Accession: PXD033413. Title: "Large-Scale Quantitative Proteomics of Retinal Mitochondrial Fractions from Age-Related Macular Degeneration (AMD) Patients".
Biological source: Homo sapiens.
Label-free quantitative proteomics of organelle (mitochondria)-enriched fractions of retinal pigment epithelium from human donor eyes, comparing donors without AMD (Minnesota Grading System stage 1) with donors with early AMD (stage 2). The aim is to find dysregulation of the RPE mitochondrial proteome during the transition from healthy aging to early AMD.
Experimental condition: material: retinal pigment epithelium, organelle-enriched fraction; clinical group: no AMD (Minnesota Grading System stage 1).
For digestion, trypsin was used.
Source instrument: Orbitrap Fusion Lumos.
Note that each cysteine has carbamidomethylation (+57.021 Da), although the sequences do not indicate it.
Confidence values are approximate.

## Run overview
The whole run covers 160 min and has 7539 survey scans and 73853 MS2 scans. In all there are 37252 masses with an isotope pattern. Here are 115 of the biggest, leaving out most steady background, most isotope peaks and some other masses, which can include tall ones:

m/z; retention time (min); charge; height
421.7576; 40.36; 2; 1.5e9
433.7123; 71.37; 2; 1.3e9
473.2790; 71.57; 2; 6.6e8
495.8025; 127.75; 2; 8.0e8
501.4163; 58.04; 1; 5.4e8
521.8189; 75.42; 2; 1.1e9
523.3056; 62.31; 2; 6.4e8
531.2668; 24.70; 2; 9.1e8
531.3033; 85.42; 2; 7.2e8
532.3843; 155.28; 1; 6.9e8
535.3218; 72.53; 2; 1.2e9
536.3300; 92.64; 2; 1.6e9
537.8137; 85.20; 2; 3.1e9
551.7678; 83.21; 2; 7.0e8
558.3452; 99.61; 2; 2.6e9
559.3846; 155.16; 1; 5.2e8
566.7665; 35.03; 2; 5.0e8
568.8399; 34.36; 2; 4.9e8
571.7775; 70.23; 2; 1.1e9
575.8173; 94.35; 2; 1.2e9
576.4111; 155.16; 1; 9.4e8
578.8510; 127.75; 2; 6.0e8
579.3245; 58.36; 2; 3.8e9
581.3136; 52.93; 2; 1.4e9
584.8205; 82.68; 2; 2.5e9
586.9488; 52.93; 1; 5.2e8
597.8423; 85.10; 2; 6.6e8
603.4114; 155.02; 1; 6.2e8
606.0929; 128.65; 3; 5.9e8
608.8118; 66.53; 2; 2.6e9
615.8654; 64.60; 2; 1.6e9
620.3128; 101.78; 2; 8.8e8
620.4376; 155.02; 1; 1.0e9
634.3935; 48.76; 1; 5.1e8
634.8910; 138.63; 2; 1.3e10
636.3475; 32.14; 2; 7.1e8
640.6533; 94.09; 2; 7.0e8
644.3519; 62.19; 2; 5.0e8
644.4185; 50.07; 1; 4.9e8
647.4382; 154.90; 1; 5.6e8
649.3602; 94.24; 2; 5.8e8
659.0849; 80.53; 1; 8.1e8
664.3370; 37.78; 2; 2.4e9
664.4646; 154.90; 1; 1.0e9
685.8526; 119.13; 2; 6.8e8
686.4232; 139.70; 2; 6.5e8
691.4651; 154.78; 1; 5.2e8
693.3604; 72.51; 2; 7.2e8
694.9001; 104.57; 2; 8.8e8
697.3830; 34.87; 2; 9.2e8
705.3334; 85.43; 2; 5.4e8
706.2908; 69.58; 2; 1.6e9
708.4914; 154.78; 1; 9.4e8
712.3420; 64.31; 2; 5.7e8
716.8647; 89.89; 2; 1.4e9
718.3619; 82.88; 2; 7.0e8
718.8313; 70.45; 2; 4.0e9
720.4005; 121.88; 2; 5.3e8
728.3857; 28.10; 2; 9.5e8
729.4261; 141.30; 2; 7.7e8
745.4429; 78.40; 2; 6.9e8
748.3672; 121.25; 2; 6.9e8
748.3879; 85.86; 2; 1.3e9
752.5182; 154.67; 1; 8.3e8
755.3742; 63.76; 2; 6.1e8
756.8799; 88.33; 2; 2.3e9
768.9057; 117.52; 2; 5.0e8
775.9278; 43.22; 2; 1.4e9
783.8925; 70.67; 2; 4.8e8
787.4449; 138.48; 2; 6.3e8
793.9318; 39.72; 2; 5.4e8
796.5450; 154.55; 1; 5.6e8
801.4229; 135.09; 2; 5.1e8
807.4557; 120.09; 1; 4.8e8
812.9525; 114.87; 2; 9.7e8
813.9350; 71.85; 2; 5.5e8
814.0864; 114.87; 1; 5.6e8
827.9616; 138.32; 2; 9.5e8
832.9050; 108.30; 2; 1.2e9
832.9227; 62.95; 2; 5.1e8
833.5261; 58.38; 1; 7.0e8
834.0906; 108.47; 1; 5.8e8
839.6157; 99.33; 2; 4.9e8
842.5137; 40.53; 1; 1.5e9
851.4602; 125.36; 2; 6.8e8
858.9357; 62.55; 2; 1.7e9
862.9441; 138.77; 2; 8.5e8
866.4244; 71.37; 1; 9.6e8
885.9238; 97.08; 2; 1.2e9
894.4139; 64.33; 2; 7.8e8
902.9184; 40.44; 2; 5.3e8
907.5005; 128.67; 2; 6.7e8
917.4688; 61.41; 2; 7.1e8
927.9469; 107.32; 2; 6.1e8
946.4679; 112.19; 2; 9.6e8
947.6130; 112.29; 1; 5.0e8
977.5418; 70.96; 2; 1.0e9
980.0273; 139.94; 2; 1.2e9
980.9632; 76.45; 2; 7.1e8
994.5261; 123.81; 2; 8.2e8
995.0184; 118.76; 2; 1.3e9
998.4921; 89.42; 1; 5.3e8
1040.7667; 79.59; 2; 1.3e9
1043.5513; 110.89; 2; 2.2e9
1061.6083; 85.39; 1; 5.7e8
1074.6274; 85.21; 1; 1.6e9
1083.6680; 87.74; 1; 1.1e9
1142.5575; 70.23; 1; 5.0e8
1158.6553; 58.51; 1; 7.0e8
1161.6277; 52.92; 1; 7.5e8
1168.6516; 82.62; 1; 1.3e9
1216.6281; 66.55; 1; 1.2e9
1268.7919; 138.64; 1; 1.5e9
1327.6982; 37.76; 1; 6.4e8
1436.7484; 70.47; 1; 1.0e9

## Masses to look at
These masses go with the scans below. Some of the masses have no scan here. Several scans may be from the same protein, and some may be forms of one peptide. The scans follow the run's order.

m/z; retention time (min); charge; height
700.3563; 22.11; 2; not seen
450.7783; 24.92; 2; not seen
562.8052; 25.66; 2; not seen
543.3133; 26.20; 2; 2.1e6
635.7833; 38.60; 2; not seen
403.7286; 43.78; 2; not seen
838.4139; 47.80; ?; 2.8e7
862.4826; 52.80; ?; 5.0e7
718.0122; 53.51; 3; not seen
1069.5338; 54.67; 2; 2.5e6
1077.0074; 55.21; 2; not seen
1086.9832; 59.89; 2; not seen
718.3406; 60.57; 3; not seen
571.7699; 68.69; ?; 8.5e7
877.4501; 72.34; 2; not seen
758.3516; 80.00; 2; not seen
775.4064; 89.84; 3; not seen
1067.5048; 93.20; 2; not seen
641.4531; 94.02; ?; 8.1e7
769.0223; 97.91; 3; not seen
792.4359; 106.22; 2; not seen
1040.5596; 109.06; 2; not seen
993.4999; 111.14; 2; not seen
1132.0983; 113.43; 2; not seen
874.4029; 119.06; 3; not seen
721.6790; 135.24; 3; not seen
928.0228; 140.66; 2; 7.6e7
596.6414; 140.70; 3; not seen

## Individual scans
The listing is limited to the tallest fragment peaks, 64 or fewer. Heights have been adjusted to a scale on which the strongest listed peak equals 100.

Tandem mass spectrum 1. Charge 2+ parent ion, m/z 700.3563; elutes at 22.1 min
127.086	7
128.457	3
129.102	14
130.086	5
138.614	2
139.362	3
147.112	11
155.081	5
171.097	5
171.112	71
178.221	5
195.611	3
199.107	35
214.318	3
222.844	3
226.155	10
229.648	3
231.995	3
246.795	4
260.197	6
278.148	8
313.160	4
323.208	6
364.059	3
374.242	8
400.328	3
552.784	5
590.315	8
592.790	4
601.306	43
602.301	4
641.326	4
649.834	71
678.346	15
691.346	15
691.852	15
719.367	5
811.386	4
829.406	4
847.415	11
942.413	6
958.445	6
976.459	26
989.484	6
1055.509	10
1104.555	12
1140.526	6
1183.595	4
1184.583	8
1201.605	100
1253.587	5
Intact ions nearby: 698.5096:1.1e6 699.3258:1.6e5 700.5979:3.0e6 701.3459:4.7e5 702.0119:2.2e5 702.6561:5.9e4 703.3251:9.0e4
ID: TPPKEEQSENLK (0.99)
Source protein: Protein odr-4 homolog (ODR4, Q5SWX8)
Assigned peaks: y1-H2O 129.102, y1-NH3 130.086, y1 147.112, a2 171.112, b2 199.107, internal PK 226.155, y2 260.197, b3-H2O 278.148, internal PPK 323.208, y3 374.242, y9++ 552.784, y5 590.315, y10-NH3++ 592.790, y10++ 601.306, y11-NH3++ 641.326, y11++ 649.834, precursor-H2O++ 691.346, precursor-NH3++ 691.852, y7-H2O 829.406, y7 847.415, y8-H2O 958.445, y8 976.459, y9 1104.555, b10 1140.526, y10-H2O 1183.595, y10-NH3 1184.583, y10 1201.605, b11 1253.587

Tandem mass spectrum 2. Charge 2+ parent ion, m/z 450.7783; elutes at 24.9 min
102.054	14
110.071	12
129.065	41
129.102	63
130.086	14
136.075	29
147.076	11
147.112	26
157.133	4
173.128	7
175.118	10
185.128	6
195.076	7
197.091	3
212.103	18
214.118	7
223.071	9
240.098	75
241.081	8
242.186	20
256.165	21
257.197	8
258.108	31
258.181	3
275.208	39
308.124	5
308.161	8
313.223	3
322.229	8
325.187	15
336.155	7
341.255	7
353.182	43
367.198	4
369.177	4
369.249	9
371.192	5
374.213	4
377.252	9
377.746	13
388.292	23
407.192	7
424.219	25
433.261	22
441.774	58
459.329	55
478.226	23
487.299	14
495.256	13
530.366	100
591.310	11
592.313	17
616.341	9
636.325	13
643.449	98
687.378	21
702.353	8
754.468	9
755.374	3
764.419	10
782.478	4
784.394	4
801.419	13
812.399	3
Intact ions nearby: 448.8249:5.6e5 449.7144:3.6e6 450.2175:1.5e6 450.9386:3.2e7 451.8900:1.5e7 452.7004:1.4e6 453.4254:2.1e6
ID: EQLAALKK (0.99)
Source protein: ATPase inhibitor, mitochondrial (ATP5IF1, Q9UII2)
Assigned peaks: a1 102.054, y1-H2O 129.102, y1-NH3 130.086, y1 147.112, internal LA-CO 157.133, internal LA 185.128, b2-H2O 240.098, b2-NH3 241.081, internal LK 242.186, internal LAA 256.165, y2-H2O 257.197, b2 258.108, y2-NH3 258.181, y2 275.208, internal ALK 313.223, y6++ 322.229, b3-H2O 353.182, internal LAAL 369.249, b3 371.192, y7-NH3++ 377.746, y3 388.292, b4-H2O 424.219, precursor-H2O++ 441.774, y4 459.329, b5-H2O 495.256, y5 530.366, y6 643.449
Another precursor seems to contribute: VNAELQAR (2+, m/z 450.75): y1 175.118, b2 214.118, y3 374.213, y4 487.299, y5 616.341, y6 687.378, y7 801.419

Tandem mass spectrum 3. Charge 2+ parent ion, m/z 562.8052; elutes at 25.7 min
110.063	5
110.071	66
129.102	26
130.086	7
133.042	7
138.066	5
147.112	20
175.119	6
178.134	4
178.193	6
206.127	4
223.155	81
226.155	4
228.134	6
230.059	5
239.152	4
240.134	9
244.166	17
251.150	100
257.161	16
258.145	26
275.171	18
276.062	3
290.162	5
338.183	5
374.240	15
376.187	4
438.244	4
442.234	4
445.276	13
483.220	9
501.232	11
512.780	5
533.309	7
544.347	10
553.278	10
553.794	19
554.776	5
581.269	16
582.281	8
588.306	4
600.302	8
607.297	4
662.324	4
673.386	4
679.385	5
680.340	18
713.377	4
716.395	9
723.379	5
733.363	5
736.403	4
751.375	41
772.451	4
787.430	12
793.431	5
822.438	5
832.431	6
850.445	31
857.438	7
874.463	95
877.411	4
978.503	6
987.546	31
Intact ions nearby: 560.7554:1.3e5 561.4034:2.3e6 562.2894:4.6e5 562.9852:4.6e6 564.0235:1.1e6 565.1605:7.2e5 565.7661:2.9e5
ID: HLSAGDVAVQK (0.99)
Source protein: Polypeptide N-acetylgalactosaminyltransferase 10 (GALNT10, Q86SR1)
Assigned peaks: immonium H 110.071, y1-H2O 129.102, y1-NH3 130.086, y1 147.112, a2 223.155, internal VQ 228.134, b2 251.150, y2-H2O 257.161, y2-NH3 258.145, y2 275.171, b3 338.183, y3 374.240, b8++ 376.187, y4 445.276, y5 544.347, precursor-H2O++ 553.794, b6 581.269, b7-H2O 662.324, b7 680.340, y7 716.395, a8 723.379, b8-H2O 733.363, b8 751.375, y8 787.430, b9-H2O 832.431, b9 850.445, y9-NH3 857.438, y9 874.463, b10 978.503, y10 987.546

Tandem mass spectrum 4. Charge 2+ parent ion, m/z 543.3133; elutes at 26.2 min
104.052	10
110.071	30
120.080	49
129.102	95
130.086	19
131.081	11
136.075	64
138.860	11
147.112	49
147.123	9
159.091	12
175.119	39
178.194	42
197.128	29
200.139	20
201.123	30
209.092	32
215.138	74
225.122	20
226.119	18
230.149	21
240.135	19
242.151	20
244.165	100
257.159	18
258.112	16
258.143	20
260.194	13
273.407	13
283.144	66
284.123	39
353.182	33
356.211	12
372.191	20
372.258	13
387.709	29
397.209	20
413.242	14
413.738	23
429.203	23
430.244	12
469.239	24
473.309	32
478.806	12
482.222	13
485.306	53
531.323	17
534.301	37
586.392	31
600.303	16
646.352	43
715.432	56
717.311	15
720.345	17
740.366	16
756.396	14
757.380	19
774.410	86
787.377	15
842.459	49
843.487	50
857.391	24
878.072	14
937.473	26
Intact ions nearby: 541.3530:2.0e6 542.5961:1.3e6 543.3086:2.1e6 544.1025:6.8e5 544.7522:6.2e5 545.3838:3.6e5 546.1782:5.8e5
ID: ELQELTKPK (0.99)
Source protein: Transmembrane protein 169 (TMEM169, Q96HH4)
Assigned peaks: y1-H2O 129.102, y1-NH3 130.086, y1 147.112, a2 215.138, b2-H2O 225.122, y2 244.165, b3-H2O 353.182, y3 372.258, y7-H2O++ 413.242, y7-NH3++ 413.738, y4 473.309, b4-H2O 482.222, precursor-H2O++ 534.301, y5 586.392, y6 715.432, b7 842.459, y7 843.487

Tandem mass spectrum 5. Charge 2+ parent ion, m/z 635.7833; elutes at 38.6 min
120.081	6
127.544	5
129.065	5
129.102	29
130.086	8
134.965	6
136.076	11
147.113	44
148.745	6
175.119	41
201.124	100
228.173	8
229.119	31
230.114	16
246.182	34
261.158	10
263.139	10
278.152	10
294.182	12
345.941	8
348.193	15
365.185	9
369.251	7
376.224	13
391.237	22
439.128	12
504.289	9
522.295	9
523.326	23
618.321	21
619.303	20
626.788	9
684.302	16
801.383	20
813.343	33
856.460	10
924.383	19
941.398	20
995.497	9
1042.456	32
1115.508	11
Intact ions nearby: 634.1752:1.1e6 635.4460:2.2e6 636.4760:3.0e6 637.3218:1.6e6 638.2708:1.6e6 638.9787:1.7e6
ID: DLTQECYDVK (0.99)
Source protein: Scavenger receptor class A member 3 (SCARA3, Q6AZY7)
Assigned peaks: y1-H2O 129.102, y1-NH3 130.086, immonium Y 136.076, y1 147.113, a2 201.124, y2-H2O 228.173, b2 229.119, internal TQ 230.114, y2 246.182, internal CYD 439.128, precursor-H2O++ 626.788, y5 684.302, y6 813.343, y7-NH3 924.383, y7 941.398, y8 1042.456

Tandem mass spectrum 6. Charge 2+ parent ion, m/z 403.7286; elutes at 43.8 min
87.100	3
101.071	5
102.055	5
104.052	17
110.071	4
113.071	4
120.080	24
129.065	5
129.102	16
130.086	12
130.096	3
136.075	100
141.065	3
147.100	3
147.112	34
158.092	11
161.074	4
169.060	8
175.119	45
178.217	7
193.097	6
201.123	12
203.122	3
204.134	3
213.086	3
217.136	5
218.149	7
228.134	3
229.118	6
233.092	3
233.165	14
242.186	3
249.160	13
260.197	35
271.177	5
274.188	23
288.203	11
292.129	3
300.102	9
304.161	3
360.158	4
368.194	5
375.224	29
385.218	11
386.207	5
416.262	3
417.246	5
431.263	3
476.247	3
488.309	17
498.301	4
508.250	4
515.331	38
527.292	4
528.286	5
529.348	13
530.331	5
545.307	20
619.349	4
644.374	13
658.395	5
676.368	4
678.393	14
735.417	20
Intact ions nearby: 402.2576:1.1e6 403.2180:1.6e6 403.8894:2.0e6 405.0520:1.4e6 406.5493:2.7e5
ID: AGYLNLR (0.98)
Source protein: DCC-interacting protein 13-beta (APPL2, Q8NEU8)
Assigned peaks: a2 101.071, b2 129.065, immonium Y 136.075, y1-NH3 158.092, y1 175.119, y2-NH3 271.177, y2 288.203, b3 292.129, y3-NH3 385.218, y4-NH3 498.301, y4 515.331, y5 678.393, y6 735.417

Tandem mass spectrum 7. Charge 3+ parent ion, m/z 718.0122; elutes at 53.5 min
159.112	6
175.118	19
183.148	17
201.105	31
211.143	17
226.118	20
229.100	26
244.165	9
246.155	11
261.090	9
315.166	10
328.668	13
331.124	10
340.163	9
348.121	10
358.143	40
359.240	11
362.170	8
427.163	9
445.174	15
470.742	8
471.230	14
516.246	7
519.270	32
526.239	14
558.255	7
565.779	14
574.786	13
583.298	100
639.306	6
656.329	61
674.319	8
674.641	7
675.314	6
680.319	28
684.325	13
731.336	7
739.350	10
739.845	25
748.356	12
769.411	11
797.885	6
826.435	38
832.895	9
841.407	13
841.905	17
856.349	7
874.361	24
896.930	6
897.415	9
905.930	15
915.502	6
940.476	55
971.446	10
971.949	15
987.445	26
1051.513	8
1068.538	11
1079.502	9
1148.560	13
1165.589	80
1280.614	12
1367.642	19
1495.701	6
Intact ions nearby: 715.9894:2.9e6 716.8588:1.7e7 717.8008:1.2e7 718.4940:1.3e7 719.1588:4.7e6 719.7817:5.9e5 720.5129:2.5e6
ID: IPMESVQSDPQNGIHCIAR (0.99)
Source protein: Electrogenic sodium bicarbonate cotransporter 4 (SLC4A5, Q9BY07)
Assigned peaks: y1 175.118, a2 183.148, internal PM-CO 201.105, b2 211.143, internal PQ 226.118, internal PM 229.100, y2 246.155, internal ME 261.090, internal SVQ 315.166, y5++ 328.668, internal QSD 331.124, internal PQN 340.163, internal MES 348.121, internal PME 358.143, y3 359.240, internal PMES 445.174, y8++ 470.742, b4 471.230, y4 519.270, b5 558.255, y10-NH3++ 574.786, y10++ 583.298, y5 656.329, y12-H2O++ 675.314, y18+++ 680.319, y12++ 684.325, y13-H2O++ 739.350, y13-NH3++ 739.845, y13++ 748.356, y6 769.411, y14++ 797.885, y7 826.435, y15-NH3++ 832.895, y15++ 841.407, y15++ iso1 841.905, y16-H2O++ 896.930, y16++ 905.930, y8 940.476, y17++ 971.446, y17++ iso1 971.949, b9 987.445, y9-NH3 1051.513, y9 1068.538, y10-NH3 1148.560, y10 1165.589, y11 1280.614, y12 1367.642, y13 1495.701

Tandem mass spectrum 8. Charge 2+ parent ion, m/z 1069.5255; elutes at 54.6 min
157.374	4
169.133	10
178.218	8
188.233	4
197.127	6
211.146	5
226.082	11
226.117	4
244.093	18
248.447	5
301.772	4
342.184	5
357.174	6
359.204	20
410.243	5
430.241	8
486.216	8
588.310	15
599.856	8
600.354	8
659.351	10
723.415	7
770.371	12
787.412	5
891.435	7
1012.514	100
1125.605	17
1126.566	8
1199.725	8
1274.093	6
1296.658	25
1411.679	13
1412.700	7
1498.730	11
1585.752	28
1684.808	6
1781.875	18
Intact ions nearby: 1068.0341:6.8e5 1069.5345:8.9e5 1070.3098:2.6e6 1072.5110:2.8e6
ID: ENLPVSSDGNLPQQAASAPSR (0.99)
Source protein: Apoptosis-stimulating of p53 protein 2 (TP53BP2, Q13625)
Assigned peaks: internal PV-CO 169.133, internal PV 197.127, internal LP 211.146, b2-H2O 226.082, internal PQ 226.117, b2 244.093, b3 357.174, y3 359.204, y4 430.241, internal PVSSD 486.216, y6 588.310, y7 659.351, y8-NH3 770.371, y8 787.412, y18++ 891.435, y10 1012.514, y11 1125.605, y13 1296.658, y14 1411.679, y15 1498.730, y16 1585.752, y17 1684.808, y18 1781.875

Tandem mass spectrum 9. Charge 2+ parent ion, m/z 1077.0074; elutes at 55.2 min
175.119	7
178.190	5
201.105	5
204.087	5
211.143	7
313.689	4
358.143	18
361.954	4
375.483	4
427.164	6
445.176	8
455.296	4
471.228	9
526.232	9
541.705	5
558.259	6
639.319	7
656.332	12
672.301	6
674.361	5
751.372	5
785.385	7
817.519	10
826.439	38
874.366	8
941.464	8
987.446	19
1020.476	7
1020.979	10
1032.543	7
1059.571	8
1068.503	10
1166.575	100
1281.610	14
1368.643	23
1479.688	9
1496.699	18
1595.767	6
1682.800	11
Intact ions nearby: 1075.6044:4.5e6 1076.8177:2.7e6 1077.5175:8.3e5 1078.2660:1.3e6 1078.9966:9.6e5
Relative to scan 7, the neutral mass is about 0.99 Da heavier. The peaks in common include scan 7's b2, b4, b5, b9, y1, y5 and y7. Moved by the same mass: scan 7's y8 to 941.464, y10 to 1166.575, y11 to 1281.610, y12 to 1368.643, y13 to 1496.699.
ID: IPMESVQSDPQN[Deamidated]GIHCIAR (0.99)
Source protein: Electrogenic sodium bicarbonate cotransporter 4 (SLC4A5, Q9BY07)
Assigned peaks: y1 175.119, b2 211.143, internal PME 358.143, internal PMES 445.176, b4 471.228, b5 558.259, b6-H2O 639.319, y5 656.332, internal PMESVQ 672.301, b7 785.385, y7 826.439, y8 941.464, b9 987.446, y18++ 1020.476, y18++ iso1 1020.979, precursor-NH3++ 1068.503, y10 1166.575, y11 1281.610, y12 1368.643, b14-H2O 1479.688, y13 1496.699, y14 1595.767, y15 1682.800

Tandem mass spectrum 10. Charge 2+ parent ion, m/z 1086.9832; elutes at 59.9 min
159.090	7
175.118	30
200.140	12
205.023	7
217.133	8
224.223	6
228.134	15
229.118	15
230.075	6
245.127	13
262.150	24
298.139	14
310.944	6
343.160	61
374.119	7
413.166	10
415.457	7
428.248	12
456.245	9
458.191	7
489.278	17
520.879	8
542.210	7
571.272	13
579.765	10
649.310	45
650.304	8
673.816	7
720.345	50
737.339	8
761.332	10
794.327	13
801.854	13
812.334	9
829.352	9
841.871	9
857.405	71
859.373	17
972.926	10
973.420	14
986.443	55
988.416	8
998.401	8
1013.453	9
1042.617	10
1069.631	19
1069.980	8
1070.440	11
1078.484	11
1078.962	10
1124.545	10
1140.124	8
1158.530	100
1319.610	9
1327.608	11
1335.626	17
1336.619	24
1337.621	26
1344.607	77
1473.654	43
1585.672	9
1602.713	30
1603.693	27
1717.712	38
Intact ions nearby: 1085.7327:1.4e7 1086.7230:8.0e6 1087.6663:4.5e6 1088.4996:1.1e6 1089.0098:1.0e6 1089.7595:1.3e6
ID: LDNLDEEWATEHACQVSR (0.99)
Source protein: Protein odr-4 homolog (ODR4, Q5SWX8)
Assigned peaks: immonium W 159.090, y1 175.118, internal NL-CO 200.140, internal NL 228.134, b2 229.118, internal DN 230.075, y2-NH3 245.127, y2 262.150, b3 343.160, internal DEE 374.119, a4 428.248, b4 456.245, internal DNLD 458.191, y4 489.278, b5 571.272, y10++ 579.765, y5 649.310, y6 720.345, y12++ 737.339, y13++ 801.854, b7-NH3 812.334, b7 829.352, y7 857.405, y14++ 859.373, y16++ 972.926, y16++ iso1 973.420, y8 986.443, b8-NH3 998.401, y10 1158.530, y11 1344.607, y12 1473.654, y13-NH3 1585.672, y13 1602.713, y14 1717.712

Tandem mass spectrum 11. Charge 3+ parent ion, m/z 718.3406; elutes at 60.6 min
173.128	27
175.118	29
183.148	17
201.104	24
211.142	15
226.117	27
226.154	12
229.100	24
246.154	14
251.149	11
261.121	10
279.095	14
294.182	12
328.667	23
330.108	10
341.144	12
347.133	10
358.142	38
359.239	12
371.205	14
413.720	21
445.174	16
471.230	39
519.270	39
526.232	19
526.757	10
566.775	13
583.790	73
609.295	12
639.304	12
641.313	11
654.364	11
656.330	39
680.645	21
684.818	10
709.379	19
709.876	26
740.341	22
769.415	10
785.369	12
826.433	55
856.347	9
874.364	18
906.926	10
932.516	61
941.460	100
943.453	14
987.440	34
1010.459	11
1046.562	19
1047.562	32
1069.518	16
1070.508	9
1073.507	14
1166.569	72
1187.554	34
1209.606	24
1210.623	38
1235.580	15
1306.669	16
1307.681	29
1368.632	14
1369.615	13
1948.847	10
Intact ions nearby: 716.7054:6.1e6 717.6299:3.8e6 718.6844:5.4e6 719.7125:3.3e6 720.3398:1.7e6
The same neutral mass as scan 9, in a different charge state, but 5 min later. The peaks in common include that scan's b4, b9, y1, y5, y7, y8, y10 and y12.
ID: IPMESVQSDPQN[Deamidated]GIHCIAR (0.99)
Source protein: Electrogenic sodium bicarbonate cotransporter 4 (SLC4A5, Q9BY07)
Assigned peaks: y1 175.118, a2 183.148, internal PM-CO 201.104, b2 211.142, internal PQ 226.117, internal PM 229.100, y2 246.154, internal IH 251.149, y5++ 328.667, internal DPQ 341.144, internal PME 358.142, y3 359.239, y7++ 413.720, internal PMES 445.174, b4 471.230, y4 519.270, y9-NH3++ 526.757, y10++ 583.790, y5-NH3 639.304, y5 656.330, y18+++ 680.645, y12++ 684.818, y13-NH3++ 740.341, y6 769.415, y7 826.433, y8 941.460, b9 987.440, y9 1069.518, y10 1166.569, y12 1368.632

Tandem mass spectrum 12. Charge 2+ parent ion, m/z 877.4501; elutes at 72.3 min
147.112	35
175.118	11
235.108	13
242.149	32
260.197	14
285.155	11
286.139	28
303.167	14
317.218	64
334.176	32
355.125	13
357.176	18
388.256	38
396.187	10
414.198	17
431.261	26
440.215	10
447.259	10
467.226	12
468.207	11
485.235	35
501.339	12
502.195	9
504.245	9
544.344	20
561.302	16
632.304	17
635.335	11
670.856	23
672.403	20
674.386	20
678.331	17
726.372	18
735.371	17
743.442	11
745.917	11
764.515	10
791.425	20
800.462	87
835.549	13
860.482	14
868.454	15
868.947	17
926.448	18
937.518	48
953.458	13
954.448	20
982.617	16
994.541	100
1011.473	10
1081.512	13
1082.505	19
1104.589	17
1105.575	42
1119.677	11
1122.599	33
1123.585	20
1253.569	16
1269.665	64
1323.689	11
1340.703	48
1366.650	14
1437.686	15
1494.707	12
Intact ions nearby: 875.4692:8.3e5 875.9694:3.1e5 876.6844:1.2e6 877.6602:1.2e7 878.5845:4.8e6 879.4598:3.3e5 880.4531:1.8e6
ID: GDLQAFQGHGAGNLAGLK (0.99)
Source protein: Amino acid transporter heavy chain SLC3A2 (SLC3A2, P08195)
Assigned peaks: y1 147.112, internal LQ 242.149, y2 260.197, internal GNL 285.155, b3 286.139, y3 317.218, internal DLQ 357.176, y4 388.256, b4-H2O 396.187, b4 414.198, b5-H2O 467.226, b5-NH3 468.207, b5 485.235, y5 501.339, b6 632.304, y13++ 635.335, y14++ 670.856, y7 672.403, y15-NH3++ 726.372, y8 743.442, y16++ 791.425, y9 800.462, precursor-H2O++ 868.454, precursor-NH3++ 868.947, a9 926.448, y10 937.518, b9 954.448, y11 994.541, b10 1011.473, b11 1082.505, y12-NH3 1105.575, y12 1122.599, b13 1253.569, y13 1269.665, y14-NH3 1323.689, y14 1340.703, b14 1366.650, b15 1437.686, b16 1494.707

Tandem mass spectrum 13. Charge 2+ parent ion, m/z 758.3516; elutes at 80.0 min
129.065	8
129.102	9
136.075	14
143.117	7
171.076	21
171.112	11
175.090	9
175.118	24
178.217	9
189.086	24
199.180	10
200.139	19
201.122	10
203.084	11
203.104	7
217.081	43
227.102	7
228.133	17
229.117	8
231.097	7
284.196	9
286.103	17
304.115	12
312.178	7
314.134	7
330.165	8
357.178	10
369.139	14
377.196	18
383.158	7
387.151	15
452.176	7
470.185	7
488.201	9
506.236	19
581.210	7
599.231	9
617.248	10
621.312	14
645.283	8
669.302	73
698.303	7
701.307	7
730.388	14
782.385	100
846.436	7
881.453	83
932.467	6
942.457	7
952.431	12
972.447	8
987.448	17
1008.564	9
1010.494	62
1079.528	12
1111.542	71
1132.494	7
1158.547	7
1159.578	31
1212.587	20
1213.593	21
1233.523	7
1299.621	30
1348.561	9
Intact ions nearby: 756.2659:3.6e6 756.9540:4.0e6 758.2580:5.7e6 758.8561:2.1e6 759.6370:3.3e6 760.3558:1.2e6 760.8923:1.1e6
ID: TDSTTEVIYEAMR (0.99)
Source protein: DCC-interacting protein 13-beta (APPL2, Q8NEU8)
Assigned peaks: immonium Y 136.075, internal AM-CO 175.090, y1 175.118, a2 189.086, internal EV-CO 201.122, internal AM 203.084, internal TT 203.104, b2 217.081, internal EV 229.117, internal TE 231.097, b3-H2O 286.103, b3 304.115, internal TEV 330.165, y3 377.196, b4-H2O 387.151, b5-H2O 488.201, y4 506.236, y5 669.302, y6 782.385, y7 881.453, y8 1010.494, y9 1111.542, y10 1212.587, y10 iso1 1213.593, y11 1299.621

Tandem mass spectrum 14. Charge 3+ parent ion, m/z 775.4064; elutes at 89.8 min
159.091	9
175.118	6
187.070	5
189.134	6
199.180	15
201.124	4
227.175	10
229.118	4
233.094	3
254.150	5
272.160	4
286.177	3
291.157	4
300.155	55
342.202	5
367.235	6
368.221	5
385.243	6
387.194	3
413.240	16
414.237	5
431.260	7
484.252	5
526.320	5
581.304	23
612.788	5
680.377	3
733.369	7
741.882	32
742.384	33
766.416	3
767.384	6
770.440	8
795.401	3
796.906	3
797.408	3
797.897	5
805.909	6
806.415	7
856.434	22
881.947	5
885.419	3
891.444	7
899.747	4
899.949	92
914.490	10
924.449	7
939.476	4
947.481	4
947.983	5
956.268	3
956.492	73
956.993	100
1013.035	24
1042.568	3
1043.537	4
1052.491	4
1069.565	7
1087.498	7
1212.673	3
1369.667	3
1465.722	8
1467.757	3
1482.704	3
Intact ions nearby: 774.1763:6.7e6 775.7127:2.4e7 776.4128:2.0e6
ID: ADLLLSTQPGREEGSPLELE[Methyl]R (0.60) or ADLLLSTQPGREEGSPLELER[Methyl] (0.25)
Same sequence; the site is what is uncertain.
Source protein: Amino acid transporter heavy chain SLC3A2 (SLC3A2, P08195)
Assigned peaks (first sequence): y1 175.118, b2 187.070, internal LL-CO 199.180, internal LS 201.124, internal LL 227.175, internal DL 229.118, a3 272.160, b3 300.155, internal DLL 342.202, a4 385.243, b4 413.240, y3-NH3 414.237, y3 431.260, b5 526.320, y13-NH3++ 733.369, y13++ 741.882, y13++ iso1 742.384, y6 770.440, y14-H2O++ 796.906, y14-H2O++ iso1 797.408, y14++ 805.909, y14++ iso1 806.415, y15++ 856.434, y16-NH3++ 891.444, y16++ 899.949, y8 914.490, b18++ 947.481, y17-NH3++ 947.983, y17++ 956.492, y17++ iso1 956.993, y18++ 1013.035, y9 1043.537, y19++ 1069.565, y13-NH3 1465.722, b14 1467.757

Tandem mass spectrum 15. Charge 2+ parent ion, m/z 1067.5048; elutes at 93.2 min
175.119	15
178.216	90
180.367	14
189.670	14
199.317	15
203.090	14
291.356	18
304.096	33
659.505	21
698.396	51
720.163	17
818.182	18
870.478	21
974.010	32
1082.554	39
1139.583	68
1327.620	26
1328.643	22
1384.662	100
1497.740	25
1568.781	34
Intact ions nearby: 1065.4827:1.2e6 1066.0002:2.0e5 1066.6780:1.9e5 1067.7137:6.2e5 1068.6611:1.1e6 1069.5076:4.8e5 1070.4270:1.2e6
ID: DGMVYALGGMGPDTAPQAQVR (0.99)
Source protein: Kelch domain-containing protein 8B (KLHDC8B, Q8IXV7)
Assigned peaks: y1 175.119, b3 304.096, y6 698.396, y8 870.478, y10 1082.554, y11 1139.583, y13 1327.620, y14 1384.662, y15 1497.740, y16 1568.781

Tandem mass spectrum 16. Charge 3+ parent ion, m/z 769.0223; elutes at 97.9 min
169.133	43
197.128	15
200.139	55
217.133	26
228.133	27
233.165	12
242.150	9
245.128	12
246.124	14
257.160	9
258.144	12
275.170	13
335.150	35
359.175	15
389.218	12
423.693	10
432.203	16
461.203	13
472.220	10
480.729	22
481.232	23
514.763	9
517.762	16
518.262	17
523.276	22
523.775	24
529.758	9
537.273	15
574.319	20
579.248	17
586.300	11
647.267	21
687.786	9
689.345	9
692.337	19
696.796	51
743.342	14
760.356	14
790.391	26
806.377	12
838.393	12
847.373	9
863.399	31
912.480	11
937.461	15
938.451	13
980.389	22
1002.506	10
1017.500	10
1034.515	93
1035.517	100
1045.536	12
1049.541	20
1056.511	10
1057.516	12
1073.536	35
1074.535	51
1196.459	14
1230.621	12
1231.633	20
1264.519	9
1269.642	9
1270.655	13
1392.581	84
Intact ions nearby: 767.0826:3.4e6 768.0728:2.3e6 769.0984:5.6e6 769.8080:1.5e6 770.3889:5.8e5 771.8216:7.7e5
ID: NLMAEALGIPVTDHTYEDCR (0.90)
Source protein: Lysophosphatidylcholine acyltransferase 2 (LPCAT2, Q7L5N7)
Assigned peaks: a2 200.139, b2 228.133, internal ALG 242.150, y2 335.150, b3 359.175, y11-H2O++ 687.786, y11++ 696.796, y14++ 838.393, y7 980.389, y9 1196.459, y11 1392.581

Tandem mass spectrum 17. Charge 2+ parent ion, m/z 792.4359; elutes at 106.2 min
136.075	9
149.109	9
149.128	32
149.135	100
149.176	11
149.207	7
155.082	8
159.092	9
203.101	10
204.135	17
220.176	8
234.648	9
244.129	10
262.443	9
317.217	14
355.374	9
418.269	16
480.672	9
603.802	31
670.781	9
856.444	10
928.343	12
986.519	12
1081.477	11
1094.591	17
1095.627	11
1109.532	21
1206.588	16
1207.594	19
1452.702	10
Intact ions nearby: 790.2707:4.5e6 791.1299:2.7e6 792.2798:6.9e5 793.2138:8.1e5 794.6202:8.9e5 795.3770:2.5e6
ID: KDFVSEAYLITLGK (0.45) or KDFVSEAYLLTLGK (0.45)
I/L variants: identical fragment masses.
Source protein: Cytoplasmic FMR1-interacting protein 2 (CYFIP2, Q96F07) (or a close relative)
Assigned peaks (first sequence): immonium Y 136.075, y2 204.135, b2 244.129, y3 317.217, y4 418.269, y10 1094.591

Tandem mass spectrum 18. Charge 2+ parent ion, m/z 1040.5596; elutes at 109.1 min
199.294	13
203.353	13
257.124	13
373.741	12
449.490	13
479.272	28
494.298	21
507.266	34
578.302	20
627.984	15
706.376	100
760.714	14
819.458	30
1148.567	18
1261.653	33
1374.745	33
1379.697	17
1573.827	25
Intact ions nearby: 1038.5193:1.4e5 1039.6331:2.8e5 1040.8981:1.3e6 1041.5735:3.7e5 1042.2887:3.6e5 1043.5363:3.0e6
ID: ANALHATNNLQIIPDFSLK (0.90)
Source protein: Rabankyrin-5 (ANKFY1, Q9P2R3)
Assigned peaks: b3 257.124, a5 479.272, y4 494.298, b5 507.266, b6 578.302, y6 706.376, y7 819.458, b11 1148.567, b12 1261.653, b13 1374.745

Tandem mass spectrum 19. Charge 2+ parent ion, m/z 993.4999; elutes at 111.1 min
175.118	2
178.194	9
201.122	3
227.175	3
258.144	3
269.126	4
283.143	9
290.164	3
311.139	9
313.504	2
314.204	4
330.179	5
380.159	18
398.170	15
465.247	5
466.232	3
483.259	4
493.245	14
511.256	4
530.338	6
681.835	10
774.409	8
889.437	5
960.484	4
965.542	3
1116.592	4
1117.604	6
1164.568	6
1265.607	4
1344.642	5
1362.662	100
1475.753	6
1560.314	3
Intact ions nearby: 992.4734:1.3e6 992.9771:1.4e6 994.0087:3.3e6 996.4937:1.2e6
ID: YFSLIPTGFADEDINKR (0.99)
Source protein: Ethanolamine kinase 1 (ETNK1, Q9HBU6)
Assigned peaks: y1 175.118, internal SL 201.122, internal LI 227.175, a2 283.143, b2 311.139, internal SLI 314.204, b3-H2O 380.159, b3 398.170, a4 483.259, b4-H2O 493.245, b4 511.256, y4 530.338, y12++ 681.835, y6 774.409, y7 889.437, y10 1164.568, y11 1265.607, y12-H2O 1344.642, y12 1362.662, y13 1475.753

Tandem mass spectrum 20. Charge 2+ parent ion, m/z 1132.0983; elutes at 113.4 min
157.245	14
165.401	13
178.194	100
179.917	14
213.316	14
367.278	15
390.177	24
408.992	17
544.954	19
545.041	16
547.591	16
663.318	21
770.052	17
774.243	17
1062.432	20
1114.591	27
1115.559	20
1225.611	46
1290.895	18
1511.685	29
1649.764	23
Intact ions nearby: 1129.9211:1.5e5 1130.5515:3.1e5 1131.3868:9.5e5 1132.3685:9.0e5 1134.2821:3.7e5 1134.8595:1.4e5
ID: unidentified

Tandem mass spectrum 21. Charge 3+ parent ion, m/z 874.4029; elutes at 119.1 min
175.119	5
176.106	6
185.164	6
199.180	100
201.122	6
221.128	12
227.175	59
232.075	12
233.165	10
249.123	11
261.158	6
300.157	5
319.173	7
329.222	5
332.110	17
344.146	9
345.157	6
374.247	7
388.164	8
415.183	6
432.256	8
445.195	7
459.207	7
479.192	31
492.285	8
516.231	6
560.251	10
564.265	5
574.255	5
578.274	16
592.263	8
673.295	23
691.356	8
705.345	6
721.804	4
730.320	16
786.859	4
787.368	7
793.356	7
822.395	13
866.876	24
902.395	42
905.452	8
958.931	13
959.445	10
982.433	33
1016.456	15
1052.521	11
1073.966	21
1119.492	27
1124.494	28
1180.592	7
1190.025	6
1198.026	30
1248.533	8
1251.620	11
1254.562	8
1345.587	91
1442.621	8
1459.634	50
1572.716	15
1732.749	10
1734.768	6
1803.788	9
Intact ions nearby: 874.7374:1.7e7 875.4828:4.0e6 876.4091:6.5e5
ID: ILFTDDIACINPEHCMLVCGSR (0.99)
Source protein: Sodium/myo-inositol cotransporter (SLC5A3, P53794)
Assigned peaks: y1 175.119, a2 199.180, internal FT-CO 221.128, b2 227.175, internal AC 232.075, internal FT 249.123, internal DIA 300.157, y3 319.173, internal TDD 332.110, internal DDI 344.146, b3 374.247, internal CIN 388.164, internal DDIA 415.183, internal TDDI 445.195, internal ACIN 459.207, y9++ 560.251, y5 578.274, y11++ 673.295, y6 691.356, b6 705.345, y12-NH3++ 721.804, y12++ 730.320, y13++ 786.859, y13++ iso1 787.368, y7 822.395, y14++ 866.876, y15++ 902.395, y16++ 958.931, y8 982.433, y17++ 1016.456, y18++ 1073.966, y9 1119.492, y19++ 1124.494, y20++ 1198.026, y10 1248.533, y21++ 1254.562, y11 1345.587, y12-NH3 1442.621, y12 1459.634, y13 1572.716, y14 1732.749, y15 1803.788

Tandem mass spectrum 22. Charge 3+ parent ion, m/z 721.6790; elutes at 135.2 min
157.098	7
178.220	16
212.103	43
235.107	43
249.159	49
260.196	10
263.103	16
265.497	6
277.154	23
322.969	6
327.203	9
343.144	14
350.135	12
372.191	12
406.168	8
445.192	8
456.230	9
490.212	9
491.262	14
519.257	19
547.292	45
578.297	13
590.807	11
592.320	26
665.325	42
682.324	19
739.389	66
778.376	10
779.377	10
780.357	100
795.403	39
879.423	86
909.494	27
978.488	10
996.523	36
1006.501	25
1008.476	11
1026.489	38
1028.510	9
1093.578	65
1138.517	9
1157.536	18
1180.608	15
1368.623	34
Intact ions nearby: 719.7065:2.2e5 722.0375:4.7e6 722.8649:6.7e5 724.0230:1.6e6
ID: IYFGSNIPNMFVDSSCALK (0.99)
Source protein: Erlin-1 (ERLIN1, O75477)
Assigned peaks: internal PN 212.103, a2 249.159, y2 260.196, b2 277.154, internal PNM 343.144, internal FGSN 406.168, internal IPNM 456.230, internal PNMF 490.212, y4 491.262, y5 578.297, y6 665.325, b6 682.324, b7-NH3 778.376, y7 780.357, b7 795.403, y8 879.423, b9 1006.501, y9-H2O 1008.476, y9 1026.489, y10 1157.536, y12 1368.623

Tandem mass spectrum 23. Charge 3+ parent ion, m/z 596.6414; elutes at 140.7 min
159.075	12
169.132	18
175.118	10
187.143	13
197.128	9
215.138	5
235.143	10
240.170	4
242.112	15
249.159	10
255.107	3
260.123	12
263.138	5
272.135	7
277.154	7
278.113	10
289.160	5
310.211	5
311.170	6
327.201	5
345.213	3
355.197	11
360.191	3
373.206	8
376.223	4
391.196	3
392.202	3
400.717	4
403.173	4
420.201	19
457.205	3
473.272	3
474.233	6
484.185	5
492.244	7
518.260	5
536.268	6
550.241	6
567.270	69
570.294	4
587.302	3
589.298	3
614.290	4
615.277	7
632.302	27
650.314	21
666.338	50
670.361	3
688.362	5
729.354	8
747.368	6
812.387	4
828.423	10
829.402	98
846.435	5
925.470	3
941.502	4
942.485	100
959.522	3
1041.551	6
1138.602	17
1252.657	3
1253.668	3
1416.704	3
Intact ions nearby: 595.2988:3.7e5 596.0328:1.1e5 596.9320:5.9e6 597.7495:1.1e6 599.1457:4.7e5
ID: SATIYNPVIYVFMNR (0.99)
Source protein: Medium-wave-sensitive opsin 2 (OPN1MW2, P0DN77) (or a close relative)
Assigned peaks: b2 159.075, internal PV-CO 169.132, y1 175.118, internal TI-CO 187.143, internal PV 197.128, internal TI 215.138, internal YV-CO 235.143, b3-H2O 242.112, internal IY-CO 249.159, b3 260.123, internal YV 263.138, y2-NH3 272.135, internal IY 277.154, internal YN 278.113, y2 289.160, internal PVI 310.211, internal NPV 311.170, a4 345.213, b4-H2O 355.197, b4 373.206, internal VIY 376.223, internal IYN 391.196, y3-NH3 403.173, y3 420.201, internal PVIY 473.272, internal YNPV 474.233, internal TIYN 492.244, b5-H2O 518.260, b5 536.268, y4-NH3 550.241, y4 567.270, b6-H2O 632.302, b6 650.314, y5 666.338, b7-H2O 729.354, b7 747.368, b8-H2O 828.423, y6 829.402, b8 846.435, b9-H2O 941.502, y7 942.485, b9 959.522, y8 1041.551, y9 1138.602, y10 1252.657, y10 iso1 1253.668

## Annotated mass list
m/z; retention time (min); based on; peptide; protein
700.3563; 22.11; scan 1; TPPKEEQSENLK; ODR4
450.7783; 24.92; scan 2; EQLAALKK; ATP5IF1
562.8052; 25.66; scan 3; HLSAGDVAVQK; GALNT10
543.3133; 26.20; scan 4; ELQELTKPK; TMEM169
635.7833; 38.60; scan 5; DLTQECYDVK; SCARA3
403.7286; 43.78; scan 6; AGYLNLR; APPL2
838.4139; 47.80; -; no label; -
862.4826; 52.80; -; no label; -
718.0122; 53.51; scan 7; IPMESVQSDPQNGIHCIAR; SLC4A5
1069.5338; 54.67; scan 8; ENLPVSSDGNLPQQAASAPSR; TP53BP2
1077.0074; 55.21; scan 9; IPMESVQSDPQN[Deamidated]GIHCIAR; SLC4A5
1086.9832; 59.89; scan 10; LDNLDEEWATEHACQVSR; ODR4
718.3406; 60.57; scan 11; IPMESVQSDPQN[Deamidated]GIHCIAR; SLC4A5
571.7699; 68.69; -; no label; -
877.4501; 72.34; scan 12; GDLQAFQGHGAGNLAGLK; SLC3A2
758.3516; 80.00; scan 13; TDSTTEVIYEAMR; APPL2
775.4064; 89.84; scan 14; ADLLLSTQPGREEGSPLELE[Methyl]R (site uncertain); SLC3A2
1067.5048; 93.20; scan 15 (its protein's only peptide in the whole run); DGMVYALGGMGPDTAPQAQVR; KLHDC8B (rests on one peptide)
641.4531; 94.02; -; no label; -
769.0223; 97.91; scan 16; NLMAEALGIPVTDHTYEDCR; LPCAT2
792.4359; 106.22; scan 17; KDFVSEAYLITLGK (I or L uncertain); CYFIP2 (or a close relative)
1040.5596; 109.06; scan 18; ANALHATNNLQIIPDFSLK; ANKFY1
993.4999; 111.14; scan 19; YFSLIPTGFADEDINKR; ETNK1
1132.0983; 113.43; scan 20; no label; -
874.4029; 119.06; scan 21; ILFTDDIACINPEHCMLVCGSR; SLC5A3
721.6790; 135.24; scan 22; IYFGSNIPNMFVDSSCALK; ERLIN1
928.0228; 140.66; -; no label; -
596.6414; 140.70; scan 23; SATIYNPVIYVFMNR; OPN1MW2 (or a close relative)

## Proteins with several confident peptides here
- Scans 1 and 10: 2 peptides of Protein odr-4 homolog (ODR4, Q5SWX8). These scans cover residues 47-58 and 64-81 of its 454 residues.
- Scans 6 and 13: 2 peptides of DCC-interacting protein 13-beta (APPL2, Q8NEU8). These scans cover residues 281-287 and 506-518 of its 664 residues.
- Scans 12 and 14: 2 peptides of Amino acid transporter heavy chain SLC3A2 (SLC3A2, P08195). These scans cover residues 228-245 and 593-613 of its 630 residues.